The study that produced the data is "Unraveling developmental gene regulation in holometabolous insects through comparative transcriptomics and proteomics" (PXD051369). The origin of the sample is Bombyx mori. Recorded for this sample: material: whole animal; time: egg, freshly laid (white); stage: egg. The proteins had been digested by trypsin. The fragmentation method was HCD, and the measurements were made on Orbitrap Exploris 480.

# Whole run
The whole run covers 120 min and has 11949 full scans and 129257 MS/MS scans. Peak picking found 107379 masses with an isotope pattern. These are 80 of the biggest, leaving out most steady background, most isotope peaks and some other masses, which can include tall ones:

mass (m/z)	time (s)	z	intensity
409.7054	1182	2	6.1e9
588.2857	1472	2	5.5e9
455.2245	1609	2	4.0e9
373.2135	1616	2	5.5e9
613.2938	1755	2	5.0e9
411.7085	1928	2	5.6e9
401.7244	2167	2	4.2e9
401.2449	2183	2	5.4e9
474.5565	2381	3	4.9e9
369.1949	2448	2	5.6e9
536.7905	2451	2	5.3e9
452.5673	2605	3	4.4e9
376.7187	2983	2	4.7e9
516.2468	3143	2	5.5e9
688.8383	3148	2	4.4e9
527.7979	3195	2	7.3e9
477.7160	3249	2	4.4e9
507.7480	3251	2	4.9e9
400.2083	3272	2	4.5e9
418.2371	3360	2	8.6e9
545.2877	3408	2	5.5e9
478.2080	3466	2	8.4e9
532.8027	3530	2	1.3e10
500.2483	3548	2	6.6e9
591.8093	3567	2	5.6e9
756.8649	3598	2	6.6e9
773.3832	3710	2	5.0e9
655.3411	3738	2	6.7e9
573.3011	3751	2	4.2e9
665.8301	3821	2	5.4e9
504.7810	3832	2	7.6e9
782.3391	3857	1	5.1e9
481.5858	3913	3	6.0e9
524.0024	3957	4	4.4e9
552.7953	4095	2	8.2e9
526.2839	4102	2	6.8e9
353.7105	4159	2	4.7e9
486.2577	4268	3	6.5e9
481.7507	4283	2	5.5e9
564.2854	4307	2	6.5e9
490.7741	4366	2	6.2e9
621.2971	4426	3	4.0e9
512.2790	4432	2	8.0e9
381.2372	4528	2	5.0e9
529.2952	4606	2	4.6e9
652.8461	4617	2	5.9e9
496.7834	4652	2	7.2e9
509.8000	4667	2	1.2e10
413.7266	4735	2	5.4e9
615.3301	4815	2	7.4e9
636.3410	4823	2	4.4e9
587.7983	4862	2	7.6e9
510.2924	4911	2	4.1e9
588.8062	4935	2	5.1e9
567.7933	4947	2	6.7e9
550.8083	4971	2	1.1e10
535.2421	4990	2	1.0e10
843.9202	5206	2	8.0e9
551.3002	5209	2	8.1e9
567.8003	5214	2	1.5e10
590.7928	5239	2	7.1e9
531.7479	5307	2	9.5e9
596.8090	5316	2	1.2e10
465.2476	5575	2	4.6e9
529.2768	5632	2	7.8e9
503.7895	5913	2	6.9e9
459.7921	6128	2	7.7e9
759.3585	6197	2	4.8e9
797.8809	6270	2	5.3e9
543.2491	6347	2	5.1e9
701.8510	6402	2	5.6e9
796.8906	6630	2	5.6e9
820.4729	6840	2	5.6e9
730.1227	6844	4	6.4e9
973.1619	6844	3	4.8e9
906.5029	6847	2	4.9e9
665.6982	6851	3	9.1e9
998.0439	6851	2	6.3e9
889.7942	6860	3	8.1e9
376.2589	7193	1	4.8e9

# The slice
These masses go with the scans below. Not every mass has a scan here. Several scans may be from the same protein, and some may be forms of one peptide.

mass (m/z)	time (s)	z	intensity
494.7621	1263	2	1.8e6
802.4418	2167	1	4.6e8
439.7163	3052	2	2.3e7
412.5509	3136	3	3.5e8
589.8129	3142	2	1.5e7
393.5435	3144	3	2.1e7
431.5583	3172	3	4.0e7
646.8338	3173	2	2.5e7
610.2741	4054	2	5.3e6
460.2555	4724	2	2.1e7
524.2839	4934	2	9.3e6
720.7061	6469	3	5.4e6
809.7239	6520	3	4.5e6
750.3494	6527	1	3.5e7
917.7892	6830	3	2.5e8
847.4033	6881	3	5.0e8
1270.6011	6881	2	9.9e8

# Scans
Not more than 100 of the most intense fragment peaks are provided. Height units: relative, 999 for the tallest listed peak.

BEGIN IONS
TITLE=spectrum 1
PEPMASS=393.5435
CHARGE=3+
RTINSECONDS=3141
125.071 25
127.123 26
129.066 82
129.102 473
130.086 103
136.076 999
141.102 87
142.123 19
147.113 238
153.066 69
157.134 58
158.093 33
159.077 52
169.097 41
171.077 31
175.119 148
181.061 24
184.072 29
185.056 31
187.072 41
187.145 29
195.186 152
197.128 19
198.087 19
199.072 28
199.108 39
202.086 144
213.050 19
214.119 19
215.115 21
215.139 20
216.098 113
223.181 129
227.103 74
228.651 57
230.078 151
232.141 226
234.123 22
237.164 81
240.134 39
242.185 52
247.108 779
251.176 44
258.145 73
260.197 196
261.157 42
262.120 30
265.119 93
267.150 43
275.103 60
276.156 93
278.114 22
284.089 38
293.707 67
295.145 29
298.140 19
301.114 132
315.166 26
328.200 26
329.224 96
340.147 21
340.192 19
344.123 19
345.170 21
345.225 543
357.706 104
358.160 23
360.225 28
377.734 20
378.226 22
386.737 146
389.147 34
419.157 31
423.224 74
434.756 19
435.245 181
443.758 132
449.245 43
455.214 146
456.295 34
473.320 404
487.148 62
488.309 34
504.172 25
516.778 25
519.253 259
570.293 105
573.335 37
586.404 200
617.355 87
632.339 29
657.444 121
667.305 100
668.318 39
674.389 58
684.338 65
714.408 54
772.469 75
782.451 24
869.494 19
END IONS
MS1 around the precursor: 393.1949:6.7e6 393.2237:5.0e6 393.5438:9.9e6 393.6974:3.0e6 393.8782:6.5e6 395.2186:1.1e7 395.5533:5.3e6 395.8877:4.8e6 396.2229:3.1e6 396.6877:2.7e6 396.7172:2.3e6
Explained peaks: 175.119 -> y1; 232.141 -> y2; 345.225 -> y3; 473.320 -> y4; 237.164 -> y4++; 586.404 -> y5; 293.707 -> y5++; 657.444 -> y6; 329.224 -> y6++; 772.469 -> y7; 386.737 -> y7++; 443.758 -> y8++; 158.093 -> y1-NH3; 215.115 -> y2-NH3; 328.200 -> y3-NH3; 456.295 -> y4-NH3; 228.651 -> y4-NH3++; 377.734 -> y7-H2O++; 378.226 -> y7-NH3++; 434.756 -> y8-H2O++; 435.245 -> y8-NH3++; 516.778 -> y9-NH3++; 275.103 -> b2-H2O; 389.147 -> b3-H2O; 504.172 -> b4-H2O; 265.119 -> a2; 159.077 -> DA-CO internal; 187.072 -> DA internal; 230.078 -> ND internal; 242.185 -> LK internal; 278.114 -> YN internal; 301.114 -> NDA internal; 136.076 -> immonium Y
Proposed peptide: EYNDALKLGR
Match confidence: high
Not ruled out: nothing close

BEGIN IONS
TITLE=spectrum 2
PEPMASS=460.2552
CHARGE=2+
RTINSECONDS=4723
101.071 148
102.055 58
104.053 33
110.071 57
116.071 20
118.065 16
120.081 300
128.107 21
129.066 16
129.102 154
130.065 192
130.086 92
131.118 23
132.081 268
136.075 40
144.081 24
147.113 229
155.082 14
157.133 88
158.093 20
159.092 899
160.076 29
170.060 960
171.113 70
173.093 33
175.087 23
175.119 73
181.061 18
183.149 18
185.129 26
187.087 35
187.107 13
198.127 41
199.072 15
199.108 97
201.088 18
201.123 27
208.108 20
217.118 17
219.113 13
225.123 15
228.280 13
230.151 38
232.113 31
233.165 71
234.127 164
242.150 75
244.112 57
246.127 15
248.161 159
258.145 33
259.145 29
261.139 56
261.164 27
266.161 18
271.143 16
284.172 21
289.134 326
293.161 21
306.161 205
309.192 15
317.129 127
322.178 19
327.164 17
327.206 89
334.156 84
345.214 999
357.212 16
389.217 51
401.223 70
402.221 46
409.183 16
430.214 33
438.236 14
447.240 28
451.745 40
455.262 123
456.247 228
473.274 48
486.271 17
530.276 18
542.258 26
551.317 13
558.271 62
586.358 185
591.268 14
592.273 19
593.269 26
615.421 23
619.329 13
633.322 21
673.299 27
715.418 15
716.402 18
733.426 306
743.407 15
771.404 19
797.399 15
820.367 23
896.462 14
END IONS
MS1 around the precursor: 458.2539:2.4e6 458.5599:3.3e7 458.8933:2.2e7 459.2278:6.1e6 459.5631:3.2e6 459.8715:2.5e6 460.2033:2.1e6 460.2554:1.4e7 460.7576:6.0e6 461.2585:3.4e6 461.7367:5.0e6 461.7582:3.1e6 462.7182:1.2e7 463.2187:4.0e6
Explained peaks: 147.113 -> y1; 248.161 -> y2; 345.214 -> y3; 473.274 -> y4; 586.358 -> y5; 733.426 -> y6; 334.156 -> b2; 447.240 -> b3; 129.102 -> y1-H2O; 130.086 -> y1-NH3; 230.151 -> y2-H2O; 327.206 -> y3-H2O; 455.262 -> y4-H2O; 456.247 -> y4-NH3; 715.418 -> y6-H2O; 716.402 -> y6-NH3; 558.271 -> b4-NH3; 306.161 -> a2; 451.745 -> prec-NH3++; 171.113 -> PT-CO internal; 199.108 -> PT internal; 242.150 -> LQ internal; 327.164 -> QPT internal; 389.217 -> FLQ internal; 486.271 -> FLQP internal; 101.071 -> immonium Q; 120.081 -> immonium F; 159.092 -> immonium W
Proposed peptide: WFLQPTK
Match confidence: high
Not ruled out: nothing close

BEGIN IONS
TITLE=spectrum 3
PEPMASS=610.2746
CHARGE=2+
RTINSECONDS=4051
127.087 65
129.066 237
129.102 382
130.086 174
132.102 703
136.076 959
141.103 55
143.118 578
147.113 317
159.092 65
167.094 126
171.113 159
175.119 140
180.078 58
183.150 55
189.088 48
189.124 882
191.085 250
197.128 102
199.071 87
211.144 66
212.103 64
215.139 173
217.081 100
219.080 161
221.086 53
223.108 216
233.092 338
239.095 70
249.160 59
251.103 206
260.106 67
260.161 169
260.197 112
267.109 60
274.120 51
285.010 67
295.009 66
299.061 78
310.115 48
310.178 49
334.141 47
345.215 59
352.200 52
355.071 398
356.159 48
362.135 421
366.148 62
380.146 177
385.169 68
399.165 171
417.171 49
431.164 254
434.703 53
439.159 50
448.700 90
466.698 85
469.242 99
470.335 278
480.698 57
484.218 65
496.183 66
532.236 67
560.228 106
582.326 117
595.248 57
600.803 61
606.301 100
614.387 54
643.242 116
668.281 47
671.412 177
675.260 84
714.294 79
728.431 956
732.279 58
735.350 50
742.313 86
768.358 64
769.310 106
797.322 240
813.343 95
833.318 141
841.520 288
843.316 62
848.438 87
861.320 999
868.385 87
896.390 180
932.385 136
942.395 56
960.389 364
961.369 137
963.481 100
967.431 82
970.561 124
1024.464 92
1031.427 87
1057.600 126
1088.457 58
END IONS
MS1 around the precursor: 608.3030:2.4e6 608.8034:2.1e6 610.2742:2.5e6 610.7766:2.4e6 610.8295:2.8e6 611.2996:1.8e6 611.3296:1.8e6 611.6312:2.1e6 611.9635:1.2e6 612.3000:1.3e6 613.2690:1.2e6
Explained peaks: 132.102 -> y1; 189.124 -> y2; 260.161 -> y3; 219.080 -> b2; 366.148 -> b3; 560.228 -> b5; 675.260 -> b6; 732.279 -> b7; 861.320 -> b8; 431.164 -> b8++; 960.389 -> b9; 480.698 -> b9++; 1031.427 -> b10; 1088.457 -> b11; 171.113 -> y2-H2O; 668.281 -> b7-CH4SO; 797.322 -> b8-CH4SO; 843.316 -> b8-H2O; 896.390 -> b9-CH4SO; 967.431 -> b10-CH4SO; 191.085 -> a2; 532.236 -> a5; 310.115 -> GHD internal; 439.159 -> HDGE internal
Proposed peptide: M[+15.9949]AFGHDGEVAGL
Match confidence: high
Not ruled out: nothing close

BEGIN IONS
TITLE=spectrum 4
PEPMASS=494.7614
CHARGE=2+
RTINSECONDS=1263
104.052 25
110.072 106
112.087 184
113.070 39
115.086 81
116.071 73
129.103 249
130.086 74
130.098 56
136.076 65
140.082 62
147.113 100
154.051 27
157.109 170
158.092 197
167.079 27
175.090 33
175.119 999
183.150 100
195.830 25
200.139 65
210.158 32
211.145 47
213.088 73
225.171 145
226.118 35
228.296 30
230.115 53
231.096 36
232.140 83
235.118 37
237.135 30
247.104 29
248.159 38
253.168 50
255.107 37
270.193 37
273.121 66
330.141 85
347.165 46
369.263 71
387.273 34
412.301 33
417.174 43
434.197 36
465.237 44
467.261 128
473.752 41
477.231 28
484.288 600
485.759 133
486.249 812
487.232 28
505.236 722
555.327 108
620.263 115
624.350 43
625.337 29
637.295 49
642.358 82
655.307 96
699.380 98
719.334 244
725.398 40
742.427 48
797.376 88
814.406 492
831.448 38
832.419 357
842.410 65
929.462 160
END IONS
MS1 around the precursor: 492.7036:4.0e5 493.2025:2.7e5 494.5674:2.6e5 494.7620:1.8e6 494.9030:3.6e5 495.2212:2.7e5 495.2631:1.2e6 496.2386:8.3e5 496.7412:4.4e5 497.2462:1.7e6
Explained peaks: 175.119 -> y1; 347.165 -> y3; 434.197 -> y4; 505.236 -> y5; 620.263 -> y6; 719.334 -> y7; 832.419 -> y8; 270.193 -> b2; 369.263 -> b3; 484.288 -> b4; 555.327 -> b5; 642.358 -> b6; 699.380 -> b7; 814.406 -> b8; 157.109 -> y1-H2O; 158.092 -> y1-NH3; 273.121 -> y2-NH3; 330.141 -> y3-NH3; 417.174 -> y4-NH3; 487.232 -> y5-H2O; 253.168 -> b2-NH3; 467.261 -> b4-NH3; 624.350 -> b6-H2O; 625.337 -> b6-NH3; 797.376 -> b8-NH3; 485.759 -> prec-H2O++; 486.249 -> prec-NH3++; 112.087 -> immonium R-NH3
Proposed peptide: RIVDASGDR
Match confidence: high
Not ruled out: nothing close

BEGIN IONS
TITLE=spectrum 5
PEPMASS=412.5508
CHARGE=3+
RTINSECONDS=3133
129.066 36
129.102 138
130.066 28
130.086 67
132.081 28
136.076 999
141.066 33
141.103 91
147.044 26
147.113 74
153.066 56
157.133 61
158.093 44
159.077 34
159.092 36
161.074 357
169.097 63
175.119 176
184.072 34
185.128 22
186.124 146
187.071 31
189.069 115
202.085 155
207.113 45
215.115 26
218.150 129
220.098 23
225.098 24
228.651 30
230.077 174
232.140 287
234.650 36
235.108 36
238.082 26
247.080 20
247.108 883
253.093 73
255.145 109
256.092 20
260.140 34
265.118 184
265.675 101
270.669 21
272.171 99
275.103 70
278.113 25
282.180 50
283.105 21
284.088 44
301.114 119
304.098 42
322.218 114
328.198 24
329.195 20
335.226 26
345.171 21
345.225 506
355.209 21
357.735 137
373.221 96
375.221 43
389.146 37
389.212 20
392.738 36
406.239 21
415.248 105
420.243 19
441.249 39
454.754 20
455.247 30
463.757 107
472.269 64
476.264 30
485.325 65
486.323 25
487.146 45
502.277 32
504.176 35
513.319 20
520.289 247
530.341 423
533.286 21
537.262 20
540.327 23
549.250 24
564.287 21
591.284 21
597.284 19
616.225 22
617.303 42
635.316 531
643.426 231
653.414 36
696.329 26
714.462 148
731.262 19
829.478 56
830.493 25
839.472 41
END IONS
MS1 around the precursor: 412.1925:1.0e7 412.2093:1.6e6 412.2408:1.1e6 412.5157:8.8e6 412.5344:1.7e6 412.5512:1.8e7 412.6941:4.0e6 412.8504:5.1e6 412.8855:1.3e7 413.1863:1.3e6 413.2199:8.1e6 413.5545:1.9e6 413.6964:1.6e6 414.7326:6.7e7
Against scan 1, the neutral mass is about 57.02 Da heavier. Shared peaks include that scan's y1, y2 and y3. Moved by the same mass, divided by the ion's charge: that scan's y4 to 530.341, y4++ to 265.675, y5 to 643.426, y5++ to 322.218, y6 to 714.462.
Explained peaks: 175.119 -> y1; 232.140 -> y2; 345.225 -> y3; 530.341 -> y4; 265.675 -> y4++; 643.426 -> y5; 322.218 -> y5++; 714.462 -> y6; 357.735 -> y6++; 415.248 -> y7++; 472.269 -> y8++; 158.093 -> y1-NH3; 215.115 -> y2-NH3; 328.198 -> y3-NH3; 513.319 -> y4-NH3; 406.239 -> y7-H2O++; 463.757 -> y8-NH3++; 275.103 -> b2-H2O; 389.146 -> b3-H2O; 504.176 -> b4-H2O; 265.118 -> a2; 157.133 -> AL-CO internal; 159.077 -> DA-CO internal; 185.128 -> AL internal; 187.071 -> DA internal; 230.077 -> ND internal; 278.113 -> YN internal; 301.114 -> NDA internal; 136.076 -> immonium Y
Proposed peptide: EYNDALK[+57.0215]LGR
Match confidence: fairly high
Not ruled out: nothing close

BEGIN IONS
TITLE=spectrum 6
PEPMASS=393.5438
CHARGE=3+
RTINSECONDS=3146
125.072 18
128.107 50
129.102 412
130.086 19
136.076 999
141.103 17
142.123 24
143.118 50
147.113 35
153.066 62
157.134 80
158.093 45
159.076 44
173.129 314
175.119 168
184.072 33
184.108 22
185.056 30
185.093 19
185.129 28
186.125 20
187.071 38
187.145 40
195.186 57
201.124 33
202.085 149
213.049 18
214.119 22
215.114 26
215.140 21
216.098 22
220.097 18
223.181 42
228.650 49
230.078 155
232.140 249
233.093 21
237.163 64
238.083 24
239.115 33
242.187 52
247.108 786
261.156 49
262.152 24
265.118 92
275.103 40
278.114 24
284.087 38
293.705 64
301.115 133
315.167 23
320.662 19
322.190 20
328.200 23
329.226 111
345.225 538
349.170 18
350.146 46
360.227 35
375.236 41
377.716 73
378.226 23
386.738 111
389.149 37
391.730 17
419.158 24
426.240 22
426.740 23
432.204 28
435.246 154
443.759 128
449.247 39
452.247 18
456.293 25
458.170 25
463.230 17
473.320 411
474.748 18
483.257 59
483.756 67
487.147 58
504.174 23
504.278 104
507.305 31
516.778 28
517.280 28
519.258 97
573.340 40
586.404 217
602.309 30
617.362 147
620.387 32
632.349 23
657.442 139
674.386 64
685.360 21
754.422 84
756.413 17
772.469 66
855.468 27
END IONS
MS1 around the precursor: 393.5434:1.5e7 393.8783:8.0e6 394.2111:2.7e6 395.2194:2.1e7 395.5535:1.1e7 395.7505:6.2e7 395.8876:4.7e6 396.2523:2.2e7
The same precursor as scan 1 and at about the same time. Recurring here: scan 1's y4++, y5, y5++, y6, y6++, y7, y7++ and y8++.
Explained peaks: 175.119 -> y1; 232.140 -> y2; 345.225 -> y3; 473.320 -> y4; 237.163 -> y4++; 586.404 -> y5; 293.705 -> y5++; 657.442 -> y6; 329.226 -> y6++; 772.469 -> y7; 386.738 -> y7++; 443.759 -> y8++; 158.093 -> y1-NH3; 215.114 -> y2-NH3; 328.200 -> y3-NH3; 456.293 -> y4-NH3; 228.650 -> y4-NH3++; 378.226 -> y7-NH3++; 435.246 -> y8-NH3++; 516.778 -> y9-NH3++; 275.103 -> b2-H2O; 389.149 -> b3-H2O; 504.174 -> b4-H2O; 265.118 -> a2; 157.134 -> AL-CO internal; 159.076 -> DA-CO internal; 185.129 -> AL internal; 187.071 -> DA internal; 230.078 -> ND internal; 242.187 -> LK internal; 278.114 -> YN internal; 301.115 -> NDA internal; 136.076 -> immonium Y; 517.280 -> y9-NH3++ iso1
Proposed peptide: EYNDALKLGR
Match confidence: high
Not ruled out: nothing close

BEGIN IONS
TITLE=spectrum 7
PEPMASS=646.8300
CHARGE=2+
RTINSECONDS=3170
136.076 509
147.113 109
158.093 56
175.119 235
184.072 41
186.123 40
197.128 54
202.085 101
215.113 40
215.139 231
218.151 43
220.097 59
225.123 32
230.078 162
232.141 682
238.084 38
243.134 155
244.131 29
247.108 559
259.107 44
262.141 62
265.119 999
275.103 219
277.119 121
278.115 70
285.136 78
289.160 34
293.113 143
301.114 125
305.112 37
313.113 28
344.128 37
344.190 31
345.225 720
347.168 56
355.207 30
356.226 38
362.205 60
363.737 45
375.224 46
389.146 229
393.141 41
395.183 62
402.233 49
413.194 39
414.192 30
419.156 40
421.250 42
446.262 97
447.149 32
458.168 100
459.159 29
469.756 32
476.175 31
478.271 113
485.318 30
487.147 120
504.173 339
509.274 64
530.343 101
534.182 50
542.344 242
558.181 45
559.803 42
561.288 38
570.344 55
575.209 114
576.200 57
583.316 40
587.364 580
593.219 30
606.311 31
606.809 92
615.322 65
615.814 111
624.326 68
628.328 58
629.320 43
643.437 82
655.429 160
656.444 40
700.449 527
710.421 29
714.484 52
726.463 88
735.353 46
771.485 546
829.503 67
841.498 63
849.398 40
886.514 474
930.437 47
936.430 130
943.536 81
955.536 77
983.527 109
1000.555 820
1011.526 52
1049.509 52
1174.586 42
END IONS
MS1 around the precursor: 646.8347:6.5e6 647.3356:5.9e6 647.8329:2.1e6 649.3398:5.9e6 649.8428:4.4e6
Compared with scan 5, this peptide measures about 57.01 Da heavier. The peaks in common include that scan's y1, y2 and y3. Moved by the same mass: scan 5's y5 to 700.449, y6 to 771.485.
Explained peaks: 175.119 -> y1; 232.141 -> y2; 345.225 -> y3; 700.449 -> y5; 771.485 -> y6; 886.514 -> y7; 1000.555 -> y8; 293.113 -> b2; 593.219 -> b5; 158.093 -> y1-NH3; 215.113 -> y2-NH3; 983.527 -> y8-NH3; 275.103 -> b2-H2O; 389.146 -> b3-H2O; 504.173 -> b4-H2O; 575.209 -> b5-H2O; 576.200 -> b5-NH3; 930.437 -> b7-H2O; 265.119 -> a2; 202.085 -> ND-CO internal; 230.078 -> ND internal; 278.115 -> YN internal; 301.114 -> NDA internal; 393.141 -> YND internal; 136.076 -> immonium Y
Proposed peptide: EYNDALK[+114.0317]LGR
Match confidence: fairly high
Not ruled out: nothing close

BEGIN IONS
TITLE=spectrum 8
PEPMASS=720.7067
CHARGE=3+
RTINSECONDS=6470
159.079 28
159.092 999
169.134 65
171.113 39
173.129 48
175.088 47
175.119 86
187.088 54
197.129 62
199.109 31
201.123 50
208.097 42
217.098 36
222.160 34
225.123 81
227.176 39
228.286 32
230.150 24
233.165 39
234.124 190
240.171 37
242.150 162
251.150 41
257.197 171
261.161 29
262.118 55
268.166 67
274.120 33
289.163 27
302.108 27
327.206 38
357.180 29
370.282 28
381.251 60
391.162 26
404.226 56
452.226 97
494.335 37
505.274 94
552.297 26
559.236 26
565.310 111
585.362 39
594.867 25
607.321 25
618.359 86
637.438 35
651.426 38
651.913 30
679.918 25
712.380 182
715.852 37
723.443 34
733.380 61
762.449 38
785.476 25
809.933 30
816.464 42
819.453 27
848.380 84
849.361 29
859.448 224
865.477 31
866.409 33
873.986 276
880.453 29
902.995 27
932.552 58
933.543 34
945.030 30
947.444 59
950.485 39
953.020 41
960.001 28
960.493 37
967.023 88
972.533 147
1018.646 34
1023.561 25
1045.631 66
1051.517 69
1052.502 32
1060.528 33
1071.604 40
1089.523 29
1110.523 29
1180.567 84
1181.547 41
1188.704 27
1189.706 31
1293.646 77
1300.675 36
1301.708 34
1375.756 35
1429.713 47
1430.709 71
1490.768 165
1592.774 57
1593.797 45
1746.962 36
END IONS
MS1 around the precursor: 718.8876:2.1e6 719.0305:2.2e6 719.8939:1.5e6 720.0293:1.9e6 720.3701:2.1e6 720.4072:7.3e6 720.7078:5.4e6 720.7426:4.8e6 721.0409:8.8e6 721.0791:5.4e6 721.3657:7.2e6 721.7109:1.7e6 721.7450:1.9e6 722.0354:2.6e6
Explained peaks: 175.119 -> y1; 289.163 -> y2; 452.226 -> y3; 565.310 -> y4; 712.380 -> y5; 859.448 -> y6; 972.533 -> y7; 1071.604 -> y8; 1300.675 -> y10; 1429.713 -> y11; 1592.774 -> y12; 242.150 -> b2; 1089.523 -> b9; 225.123 -> b2-NH3; 1430.709 -> y11 iso1
Proposed peptide: LQPTKYENDVLFFIYNR
Match confidence: high
Not ruled out: nothing close

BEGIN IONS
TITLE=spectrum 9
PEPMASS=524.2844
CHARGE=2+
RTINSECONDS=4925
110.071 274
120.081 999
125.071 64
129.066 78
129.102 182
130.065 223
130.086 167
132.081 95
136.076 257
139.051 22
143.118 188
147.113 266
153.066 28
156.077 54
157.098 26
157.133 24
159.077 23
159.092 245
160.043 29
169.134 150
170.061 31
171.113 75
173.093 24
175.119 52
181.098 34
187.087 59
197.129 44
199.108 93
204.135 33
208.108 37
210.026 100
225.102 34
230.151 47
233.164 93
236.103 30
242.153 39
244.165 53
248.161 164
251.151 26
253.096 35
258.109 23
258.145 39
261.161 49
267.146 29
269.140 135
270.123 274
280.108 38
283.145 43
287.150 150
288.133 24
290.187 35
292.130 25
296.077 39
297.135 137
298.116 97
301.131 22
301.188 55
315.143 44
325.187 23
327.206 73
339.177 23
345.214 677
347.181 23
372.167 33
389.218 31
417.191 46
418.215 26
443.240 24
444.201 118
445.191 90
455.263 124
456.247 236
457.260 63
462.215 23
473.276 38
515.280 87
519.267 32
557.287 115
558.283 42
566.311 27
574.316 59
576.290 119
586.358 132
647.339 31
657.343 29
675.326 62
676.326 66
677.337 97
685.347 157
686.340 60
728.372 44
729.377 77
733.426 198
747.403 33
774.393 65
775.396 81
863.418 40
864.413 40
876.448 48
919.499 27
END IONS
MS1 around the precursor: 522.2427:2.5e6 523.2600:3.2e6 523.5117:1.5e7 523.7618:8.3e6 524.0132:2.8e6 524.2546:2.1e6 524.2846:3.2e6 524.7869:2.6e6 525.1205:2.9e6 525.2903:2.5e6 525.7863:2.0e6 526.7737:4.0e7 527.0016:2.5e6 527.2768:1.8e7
Compared with scan 2, the neutral mass is about 128.06 Da heavier. The peaks in common include that scan's y1, y2, y3, y4, y5 and y6. Shifted by that mass: scan 2's b2 to 462.215 (b3 here).
Explained peaks: 147.113 -> y1; 248.161 -> y2; 345.214 -> y3; 473.276 -> y4; 586.358 -> y5; 733.426 -> y6; 919.499 -> y7; 315.143 -> b2; 462.215 -> b3; 129.102 -> y1-H2O; 130.086 -> y1-NH3; 230.151 -> y2-H2O; 327.206 -> y3-H2O; 455.263 -> y4-H2O; 456.247 -> y4-NH3; 297.135 -> b2-H2O; 298.116 -> b2-NH3; 444.201 -> b3-H2O; 445.191 -> b3-NH3; 557.287 -> b4-H2O; 685.347 -> b5-H2O; 287.150 -> a2; 515.280 -> prec-H2O++; 171.113 -> PT-CO internal; 181.098 -> PT-H2O internal; 199.108 -> PT internal; 233.164 -> FL-CO internal; 261.161 -> FL internal; 389.218 -> FLQ internal; 120.081 -> immonium F; 159.092 -> immonium W
Proposed peptide: QWFLQPTK
Match confidence: high
Not ruled out: nothing close

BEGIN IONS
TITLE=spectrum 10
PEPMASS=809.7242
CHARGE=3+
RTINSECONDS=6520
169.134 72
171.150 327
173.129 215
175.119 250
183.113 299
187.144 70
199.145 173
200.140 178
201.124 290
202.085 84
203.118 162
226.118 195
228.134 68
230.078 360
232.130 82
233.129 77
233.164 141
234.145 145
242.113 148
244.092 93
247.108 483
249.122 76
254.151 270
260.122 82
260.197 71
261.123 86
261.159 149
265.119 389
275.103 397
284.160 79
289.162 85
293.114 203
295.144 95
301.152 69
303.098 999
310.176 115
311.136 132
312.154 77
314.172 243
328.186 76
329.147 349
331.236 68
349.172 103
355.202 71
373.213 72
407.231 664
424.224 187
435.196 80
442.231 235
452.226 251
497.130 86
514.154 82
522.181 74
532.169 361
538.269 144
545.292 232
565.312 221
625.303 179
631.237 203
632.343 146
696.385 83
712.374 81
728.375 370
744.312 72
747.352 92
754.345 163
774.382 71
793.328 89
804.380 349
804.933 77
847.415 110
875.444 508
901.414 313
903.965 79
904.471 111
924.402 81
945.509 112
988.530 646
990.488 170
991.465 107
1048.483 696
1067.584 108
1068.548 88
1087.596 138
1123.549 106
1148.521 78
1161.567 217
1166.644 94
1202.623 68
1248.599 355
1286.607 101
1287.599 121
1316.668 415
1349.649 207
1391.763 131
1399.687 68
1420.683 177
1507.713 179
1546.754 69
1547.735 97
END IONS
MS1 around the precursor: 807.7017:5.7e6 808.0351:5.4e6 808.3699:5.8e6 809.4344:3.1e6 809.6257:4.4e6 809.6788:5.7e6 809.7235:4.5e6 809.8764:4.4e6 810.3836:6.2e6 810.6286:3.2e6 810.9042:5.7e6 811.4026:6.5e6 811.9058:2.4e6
Explained peaks: 260.197 -> y2; 331.236 -> y3; 1123.549 -> y9; 1286.607 -> y10; 1399.687 -> y11; 1546.754 -> y12; 847.415 -> y13++; 903.965 -> y14++; 293.114 -> b2; 522.181 -> b4; 991.465 -> b15++; 275.103 -> b2-H2O; 1287.599 -> b10-NH3; 265.119 -> a2; 904.471 -> y14++ iso1
Proposed peptide: YENDVLFFIYNREYN[+0.9840]DALK
Match confidence: low
Not ruled out: YENDVLFFIYN[+0.9840]REYNDALK [very low]

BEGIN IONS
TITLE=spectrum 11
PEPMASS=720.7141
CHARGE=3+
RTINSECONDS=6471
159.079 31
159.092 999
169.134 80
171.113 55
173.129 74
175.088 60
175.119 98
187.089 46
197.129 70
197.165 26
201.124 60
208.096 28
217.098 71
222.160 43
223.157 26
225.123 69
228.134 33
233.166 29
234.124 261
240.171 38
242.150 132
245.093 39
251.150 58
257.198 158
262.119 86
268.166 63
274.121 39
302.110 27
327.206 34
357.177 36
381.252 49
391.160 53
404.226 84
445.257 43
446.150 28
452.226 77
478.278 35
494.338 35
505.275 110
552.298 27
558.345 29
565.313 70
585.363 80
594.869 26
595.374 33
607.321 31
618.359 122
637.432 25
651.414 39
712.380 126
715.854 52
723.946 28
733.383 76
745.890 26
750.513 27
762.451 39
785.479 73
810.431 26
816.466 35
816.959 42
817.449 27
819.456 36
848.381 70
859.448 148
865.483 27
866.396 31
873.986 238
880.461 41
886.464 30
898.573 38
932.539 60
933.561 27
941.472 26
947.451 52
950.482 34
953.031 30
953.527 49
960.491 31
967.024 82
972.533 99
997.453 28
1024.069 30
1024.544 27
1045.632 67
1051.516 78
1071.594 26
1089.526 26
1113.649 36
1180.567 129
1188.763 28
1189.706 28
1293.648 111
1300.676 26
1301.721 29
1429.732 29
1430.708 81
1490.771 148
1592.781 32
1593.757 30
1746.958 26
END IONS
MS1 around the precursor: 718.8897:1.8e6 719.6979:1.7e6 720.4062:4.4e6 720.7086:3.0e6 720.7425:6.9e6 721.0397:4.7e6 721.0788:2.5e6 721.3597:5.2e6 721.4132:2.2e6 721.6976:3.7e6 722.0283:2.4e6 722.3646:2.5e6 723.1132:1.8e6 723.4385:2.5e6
The same precursor as scan 8 and at about the same time. Recurring here: scan 8's y3, y4, y5, y6, y7, y8, y10 and y12.
Explained peaks: 175.119 -> y1; 452.226 -> y3; 565.313 -> y4; 712.380 -> y5; 859.448 -> y6; 972.533 -> y7; 1071.594 -> y8; 1300.676 -> y10; 1592.781 -> y12; 242.150 -> b2; 1089.526 -> b9; 225.123 -> b2-NH3
Proposed peptide: LQPTKYENDVLFFIYNR
Match confidence: fairly high
Not ruled out: nothing close

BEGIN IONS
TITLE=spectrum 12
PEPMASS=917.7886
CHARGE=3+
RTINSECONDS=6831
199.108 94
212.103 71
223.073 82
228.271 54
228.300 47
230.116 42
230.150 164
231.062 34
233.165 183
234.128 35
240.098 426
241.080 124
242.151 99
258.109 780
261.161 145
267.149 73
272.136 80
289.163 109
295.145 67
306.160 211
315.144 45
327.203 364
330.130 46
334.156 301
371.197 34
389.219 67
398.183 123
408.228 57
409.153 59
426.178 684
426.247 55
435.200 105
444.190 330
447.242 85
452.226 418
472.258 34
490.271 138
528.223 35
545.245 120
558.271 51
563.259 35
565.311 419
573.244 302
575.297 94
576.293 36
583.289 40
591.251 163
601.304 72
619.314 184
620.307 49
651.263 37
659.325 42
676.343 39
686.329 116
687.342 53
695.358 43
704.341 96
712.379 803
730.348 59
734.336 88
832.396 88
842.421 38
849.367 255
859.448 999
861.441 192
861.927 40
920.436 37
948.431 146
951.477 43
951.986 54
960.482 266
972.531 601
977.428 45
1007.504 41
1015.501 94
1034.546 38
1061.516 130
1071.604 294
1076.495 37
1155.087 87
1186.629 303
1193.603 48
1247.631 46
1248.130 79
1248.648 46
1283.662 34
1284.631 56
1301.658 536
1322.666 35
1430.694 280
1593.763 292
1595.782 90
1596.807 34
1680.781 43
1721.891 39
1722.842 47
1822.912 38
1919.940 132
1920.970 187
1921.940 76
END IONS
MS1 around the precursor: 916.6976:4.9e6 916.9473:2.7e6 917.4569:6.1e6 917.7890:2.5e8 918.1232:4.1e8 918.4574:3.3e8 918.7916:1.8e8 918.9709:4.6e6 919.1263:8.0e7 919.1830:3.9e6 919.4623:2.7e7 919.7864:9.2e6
Compared with scan 11, this peptide measures about 591.22 Da heavier. Recurring here: that scan's y3, y4, y5, y6, y7 and y8.
Explained peaks: 289.163 -> y2; 452.226 -> y3; 565.311 -> y4; 712.379 -> y5; 859.448 -> y6; 972.531 -> y7; 1071.604 -> y8; 1186.629 -> y9; 1301.658 -> y10; 1430.694 -> y11; 1593.763 -> y12; 861.441 -> y13++; 1822.912 -> y14; 1919.940 -> y15; 960.482 -> y15++; 1247.631 -> y19++; 258.109 -> b2; 444.190 -> b3; 591.251 -> b4; 704.341 -> b5; 832.396 -> b6; 272.136 -> y2-NH3; 435.200 -> y3-NH3; 695.358 -> y5-NH3; 842.421 -> y6-NH3; 1284.631 -> y10-NH3; 951.477 -> y15-H2O++; 1015.501 -> y16-H2O++; 240.098 -> b2-H2O; 241.080 -> b2-NH3; 426.178 -> b3-H2O; 573.244 -> b4-H2O; 686.329 -> b5-H2O; 230.116 -> a2; 563.259 -> a4; 676.343 -> a5; 199.108 -> PT internal; 230.150 -> TK internal; 231.062 -> N[+0.9840]D internal; 233.165 -> FL-CO internal; 242.151 -> LQ internal; 261.161 -> FL internal; 267.149 -> FF-CO internal; 295.145 -> FF internal; 306.160 -> WF-CO internal; 315.144 -> QW internal; 327.203 -> PTK internal; 330.130 -> N[+0.9840]DV internal; 334.156 -> WF internal; 389.219 -> FLQ internal; 408.228 -> LFF internal; 447.242 -> WFL internal; 575.297 -> QWFL internal; 619.314 -> PTKYE internal; 734.336 -> PTKYEN[+0.9840] internal; 951.986 -> y15-H2O++ iso1; 1248.130 -> y19++ iso1
Proposed peptide: EQWFLQPTKYEN[+0.9840]DVLFFIYNR
Match confidence: high
Not ruled out: nothing close

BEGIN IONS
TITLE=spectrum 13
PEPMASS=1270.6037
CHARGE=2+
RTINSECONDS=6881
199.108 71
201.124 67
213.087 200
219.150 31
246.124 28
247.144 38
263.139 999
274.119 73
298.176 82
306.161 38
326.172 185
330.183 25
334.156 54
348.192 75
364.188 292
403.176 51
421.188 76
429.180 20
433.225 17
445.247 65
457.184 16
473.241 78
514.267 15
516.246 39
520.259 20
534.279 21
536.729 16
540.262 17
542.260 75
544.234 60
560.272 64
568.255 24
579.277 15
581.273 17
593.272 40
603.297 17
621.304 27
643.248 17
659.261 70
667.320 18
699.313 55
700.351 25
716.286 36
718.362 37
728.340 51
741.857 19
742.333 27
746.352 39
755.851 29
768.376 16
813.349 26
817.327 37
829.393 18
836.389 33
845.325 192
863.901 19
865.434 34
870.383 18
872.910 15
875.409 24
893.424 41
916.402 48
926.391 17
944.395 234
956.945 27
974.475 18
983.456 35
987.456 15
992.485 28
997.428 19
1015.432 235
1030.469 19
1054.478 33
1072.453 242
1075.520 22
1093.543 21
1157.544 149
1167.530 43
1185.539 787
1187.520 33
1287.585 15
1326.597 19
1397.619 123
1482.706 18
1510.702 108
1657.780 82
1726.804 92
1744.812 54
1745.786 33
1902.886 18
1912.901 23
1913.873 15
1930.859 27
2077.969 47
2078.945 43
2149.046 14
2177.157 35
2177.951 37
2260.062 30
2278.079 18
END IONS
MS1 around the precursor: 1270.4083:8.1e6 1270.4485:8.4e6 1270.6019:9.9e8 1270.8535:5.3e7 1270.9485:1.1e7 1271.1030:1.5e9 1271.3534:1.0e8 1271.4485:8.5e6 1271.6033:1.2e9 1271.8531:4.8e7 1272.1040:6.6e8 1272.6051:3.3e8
Explained peaks: 263.139 -> y2; 364.188 -> y3; 544.234 -> b5; 659.261 -> b6; 716.286 -> b7; 845.325 -> b8; 944.395 -> b9; 1015.432 -> b10; 1072.453 -> b11; 536.729 -> b11++; 1185.539 -> b12; 593.272 -> b12++; 1397.619 -> b14; 699.313 -> b14++; 1510.702 -> b15; 755.851 -> b15++; 1657.780 -> b16; 829.393 -> b16++; 1744.812 -> b17; 872.910 -> b17++; 1930.859 -> b18; 2077.969 -> b19; 2278.079 -> b21; 445.247 -> y4-H2O; 865.434 -> y7-H2O; 926.391 -> b9-H2O; 997.428 -> b10-H2O; 1167.530 -> b12-H2O; 1726.804 -> b17-H2O; 863.901 -> b17-H2O++; 956.945 -> b18-H2O++; 1030.469 -> b19-H2O++; 2260.062 -> b21-H2O; 817.327 -> a8; 916.402 -> a9; 1157.544 -> a12; 1482.706 -> a15; 1902.886 -> a18; 199.108 -> TP internal; 201.124 -> VT internal; 213.087 -> PD internal; 219.150 -> FV-CO internal; 246.124 -> SW-CO internal; 247.144 -> FV internal; 274.119 -> SW internal; 298.176 -> VTP internal; 306.161 -> WF-CO internal; 326.172 -> LPD internal; 330.183 -> IFS-H2O internal; 334.156 -> WF internal; 348.192 -> IFS internal; 403.176 -> FSW-H2O internal; 421.188 -> FSW internal; 433.225 -> WFV internal; 457.184 -> FGHD internal; 473.241 -> PDIF internal; 520.259 -> SWFV internal; 560.272 -> PDIFS internal; 568.255 -> FSWF internal; 746.352 -> PDIFSW internal
Proposed peptide: MAFGHDGEVAGLPDIFSWFVTPF
Match confidence: high
Not ruled out: nothing close

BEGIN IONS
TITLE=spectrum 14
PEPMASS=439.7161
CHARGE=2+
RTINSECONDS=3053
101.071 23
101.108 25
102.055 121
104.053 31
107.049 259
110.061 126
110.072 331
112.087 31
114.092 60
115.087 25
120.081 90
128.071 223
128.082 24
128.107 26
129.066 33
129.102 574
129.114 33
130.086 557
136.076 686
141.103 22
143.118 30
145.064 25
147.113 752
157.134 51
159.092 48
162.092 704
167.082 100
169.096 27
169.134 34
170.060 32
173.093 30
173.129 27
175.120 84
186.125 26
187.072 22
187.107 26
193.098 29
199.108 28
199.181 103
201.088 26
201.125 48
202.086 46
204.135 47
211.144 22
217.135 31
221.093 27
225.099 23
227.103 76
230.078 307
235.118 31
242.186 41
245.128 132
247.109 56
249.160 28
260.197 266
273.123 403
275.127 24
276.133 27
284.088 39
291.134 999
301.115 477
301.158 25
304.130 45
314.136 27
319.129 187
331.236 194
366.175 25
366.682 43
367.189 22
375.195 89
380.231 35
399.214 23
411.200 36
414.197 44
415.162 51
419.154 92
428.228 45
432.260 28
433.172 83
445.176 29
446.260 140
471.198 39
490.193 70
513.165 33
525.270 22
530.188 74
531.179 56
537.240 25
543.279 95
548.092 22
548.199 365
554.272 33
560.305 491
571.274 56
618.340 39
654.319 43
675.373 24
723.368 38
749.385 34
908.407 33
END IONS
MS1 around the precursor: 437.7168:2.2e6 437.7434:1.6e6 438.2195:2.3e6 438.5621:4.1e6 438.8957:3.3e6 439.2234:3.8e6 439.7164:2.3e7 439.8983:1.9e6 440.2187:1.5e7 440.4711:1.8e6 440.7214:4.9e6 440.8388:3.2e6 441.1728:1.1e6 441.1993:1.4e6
Explained peaks: 147.113 -> y1; 260.197 -> y2; 331.236 -> y3; 446.260 -> y4; 560.305 -> y5; 723.368 -> y6; 319.129 -> b2; 433.172 -> b3; 548.199 -> b4; 129.102 -> y1-H2O; 130.086 -> y1-NH3; 242.186 -> y2-H2O; 543.279 -> y5-NH3; 301.115 -> b2-H2O; 415.162 -> b3-H2O; 530.188 -> b4-H2O; 128.071 -> a1; 291.134 -> a2; 187.072 -> DA internal; 230.078 -> ND internal; 414.197 -> NDAL internal; 101.108 -> immonium K; 102.055 -> immonium E; 136.076 -> immonium Y
Proposed peptide: [+26.0157]-EYNDALK
Match confidence: medium
Not ruled out: nothing close

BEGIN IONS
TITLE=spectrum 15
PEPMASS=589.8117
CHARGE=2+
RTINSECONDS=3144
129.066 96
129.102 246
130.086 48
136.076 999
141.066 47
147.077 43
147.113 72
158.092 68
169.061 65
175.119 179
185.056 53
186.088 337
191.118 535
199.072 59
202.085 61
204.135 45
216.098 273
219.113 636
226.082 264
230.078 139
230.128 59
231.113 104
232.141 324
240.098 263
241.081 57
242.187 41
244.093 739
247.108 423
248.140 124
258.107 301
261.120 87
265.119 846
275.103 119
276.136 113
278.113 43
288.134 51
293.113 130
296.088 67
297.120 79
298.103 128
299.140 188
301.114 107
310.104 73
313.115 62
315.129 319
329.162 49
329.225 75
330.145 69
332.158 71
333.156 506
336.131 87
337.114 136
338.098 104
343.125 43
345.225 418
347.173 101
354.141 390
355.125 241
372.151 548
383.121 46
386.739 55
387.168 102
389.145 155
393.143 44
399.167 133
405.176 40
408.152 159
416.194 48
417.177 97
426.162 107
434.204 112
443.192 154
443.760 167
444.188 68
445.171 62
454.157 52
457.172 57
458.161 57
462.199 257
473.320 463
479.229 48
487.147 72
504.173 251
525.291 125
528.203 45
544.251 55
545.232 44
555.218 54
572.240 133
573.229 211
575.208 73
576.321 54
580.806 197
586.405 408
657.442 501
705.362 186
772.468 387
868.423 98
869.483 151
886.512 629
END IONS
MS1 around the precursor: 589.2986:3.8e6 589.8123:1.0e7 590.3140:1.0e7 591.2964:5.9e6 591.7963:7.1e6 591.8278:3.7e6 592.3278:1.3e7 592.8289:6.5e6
The same neutral mass as scan 1, in a different charge state and at about the same time. Shared peaks include scan 1's y3, y4, y5, y6, y6++, y7, y7++ and y8++.
Explained peaks: 175.119 -> y1; 232.141 -> y2; 345.225 -> y3; 473.320 -> y4; 586.405 -> y5; 657.442 -> y6; 329.225 -> y6++; 772.468 -> y7; 386.739 -> y7++; 886.512 -> y8; 443.760 -> y8++; 525.291 -> y9++; 293.113 -> b2; 158.092 -> y1-NH3; 869.483 -> y8-NH3; 275.103 -> b2-H2O; 389.145 -> b3-H2O; 504.173 -> b4-H2O; 575.208 -> b5-H2O; 265.119 -> a2; 580.806 -> prec-H2O++; 301.114 -> NDA internal; 393.143 -> YND internal; 136.076 -> immonium Y
Proposed peptide: EYNDALKLGR
Match confidence: high
Not ruled out: nothing close

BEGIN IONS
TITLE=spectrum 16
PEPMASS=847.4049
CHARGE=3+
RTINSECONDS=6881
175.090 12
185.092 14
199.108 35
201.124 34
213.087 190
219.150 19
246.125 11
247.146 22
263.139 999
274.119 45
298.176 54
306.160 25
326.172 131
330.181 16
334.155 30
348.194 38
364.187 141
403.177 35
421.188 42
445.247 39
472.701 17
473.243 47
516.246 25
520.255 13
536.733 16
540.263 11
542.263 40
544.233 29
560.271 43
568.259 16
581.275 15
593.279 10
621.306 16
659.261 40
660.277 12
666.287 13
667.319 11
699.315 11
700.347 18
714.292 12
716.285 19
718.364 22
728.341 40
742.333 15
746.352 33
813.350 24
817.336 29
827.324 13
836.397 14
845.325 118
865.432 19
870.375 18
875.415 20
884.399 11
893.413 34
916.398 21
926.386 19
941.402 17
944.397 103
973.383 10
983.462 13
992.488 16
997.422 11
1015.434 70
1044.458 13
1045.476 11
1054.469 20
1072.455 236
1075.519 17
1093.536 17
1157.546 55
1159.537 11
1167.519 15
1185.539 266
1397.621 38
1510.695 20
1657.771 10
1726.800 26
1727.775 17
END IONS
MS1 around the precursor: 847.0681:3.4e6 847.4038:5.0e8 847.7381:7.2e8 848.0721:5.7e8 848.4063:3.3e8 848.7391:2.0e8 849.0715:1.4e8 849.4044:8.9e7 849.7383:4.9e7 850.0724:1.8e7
The same neutral mass as scan 13, at another charge and at about the same time. The peaks in common include that scan's b12, b12++, b14, b14++, b15, b16, y2 and y3.
Explained peaks: 263.139 -> y2; 364.187 -> y3; 544.233 -> b5; 659.261 -> b6; 716.285 -> b7; 845.325 -> b8; 944.397 -> b9; 472.701 -> b9++; 1015.434 -> b10; 1072.455 -> b11; 536.733 -> b11++; 1185.539 -> b12; 593.279 -> b12++; 1397.621 -> b14; 699.315 -> b14++; 1510.695 -> b15; 1657.771 -> b16; 445.247 -> y4-H2O; 865.432 -> y7-H2O; 827.324 -> b8-H2O; 926.386 -> b9-H2O; 997.422 -> b10-H2O; 1167.519 -> b12-H2O; 1726.800 -> b17-H2O; 175.090 -> a2; 817.336 -> a8; 916.398 -> a9; 1044.458 -> a11; 1157.546 -> a12; 185.092 -> PD-CO internal; 199.108 -> TP internal; 201.124 -> VT internal; 213.087 -> PD internal; 219.150 -> FV-CO internal; 246.125 -> SW-CO internal; 247.146 -> FV internal; 274.119 -> SW internal; 298.176 -> VTP internal; 306.160 -> WF-CO internal; 326.172 -> LPD internal; 330.181 -> IFS-H2O internal; 334.155 -> WF internal; 348.194 -> IFS internal; 403.177 -> FSW-H2O internal; 421.188 -> FSW internal; 473.243 -> PDIF internal; 520.255 -> SWFV internal; 560.271 -> PDIFS internal; 568.259 -> FSWF internal; 746.352 -> PDIFSW internal
Proposed peptide: MAFGHDGEVAGLPDIFSWFVTPF
Match confidence: high
Not ruled out: nothing close

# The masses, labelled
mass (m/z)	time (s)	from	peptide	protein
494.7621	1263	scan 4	RIVDASGDR	LP4 (or a close relative)
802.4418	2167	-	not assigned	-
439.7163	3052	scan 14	[+26.0157]-EYNDALK (uncertain)	LP4, if the peptide is right
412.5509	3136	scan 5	EYNDALK[+57.0215]LGR	LP4
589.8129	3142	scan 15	EYNDALKLGR	LP4
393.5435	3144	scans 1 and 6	EYNDALKLGR	LP4
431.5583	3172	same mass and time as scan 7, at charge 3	EYNDALK[+114.0317]LGR	LP4
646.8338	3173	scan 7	EYNDALK[+114.0317]LGR	LP4
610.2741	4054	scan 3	M[+15.9949]AFGHDGEVAGL	LP4
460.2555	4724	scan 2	WFLQPTK	LP4 (or a close relative)
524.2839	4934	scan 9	QWFLQPTK	LP4 (or a close relative)
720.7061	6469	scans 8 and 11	LQPTKYENDVLFFIYNR	LP4 (or a close relative)
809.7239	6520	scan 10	YENDVLFFIYNREYN[+0.9840]DALK (only a guess)	LP4, if the peptide is right
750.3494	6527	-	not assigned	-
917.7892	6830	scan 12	EQWFLQPTKYEN[+0.9840]DVLFFIYNR	LP4 (or a close relative)
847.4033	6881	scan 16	MAFGHDGEVAGLPDIFSWFVTPF	LP4
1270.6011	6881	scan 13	MAFGHDGEVAGLPDIFSWFVTPF	LP4

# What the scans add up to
- Scans 1, 2, 3, 4, 5, 6, 7, 8, 9, 11, 12, 13, 15 and 16: 8 peptides of Low molecular mass lipoprotein 4 (LP4, Q00801). These scans cover residues 202-263 of its 263 residues. 5 of the peptides could also come from a close relative. Scans 10 and 14 may belong here too.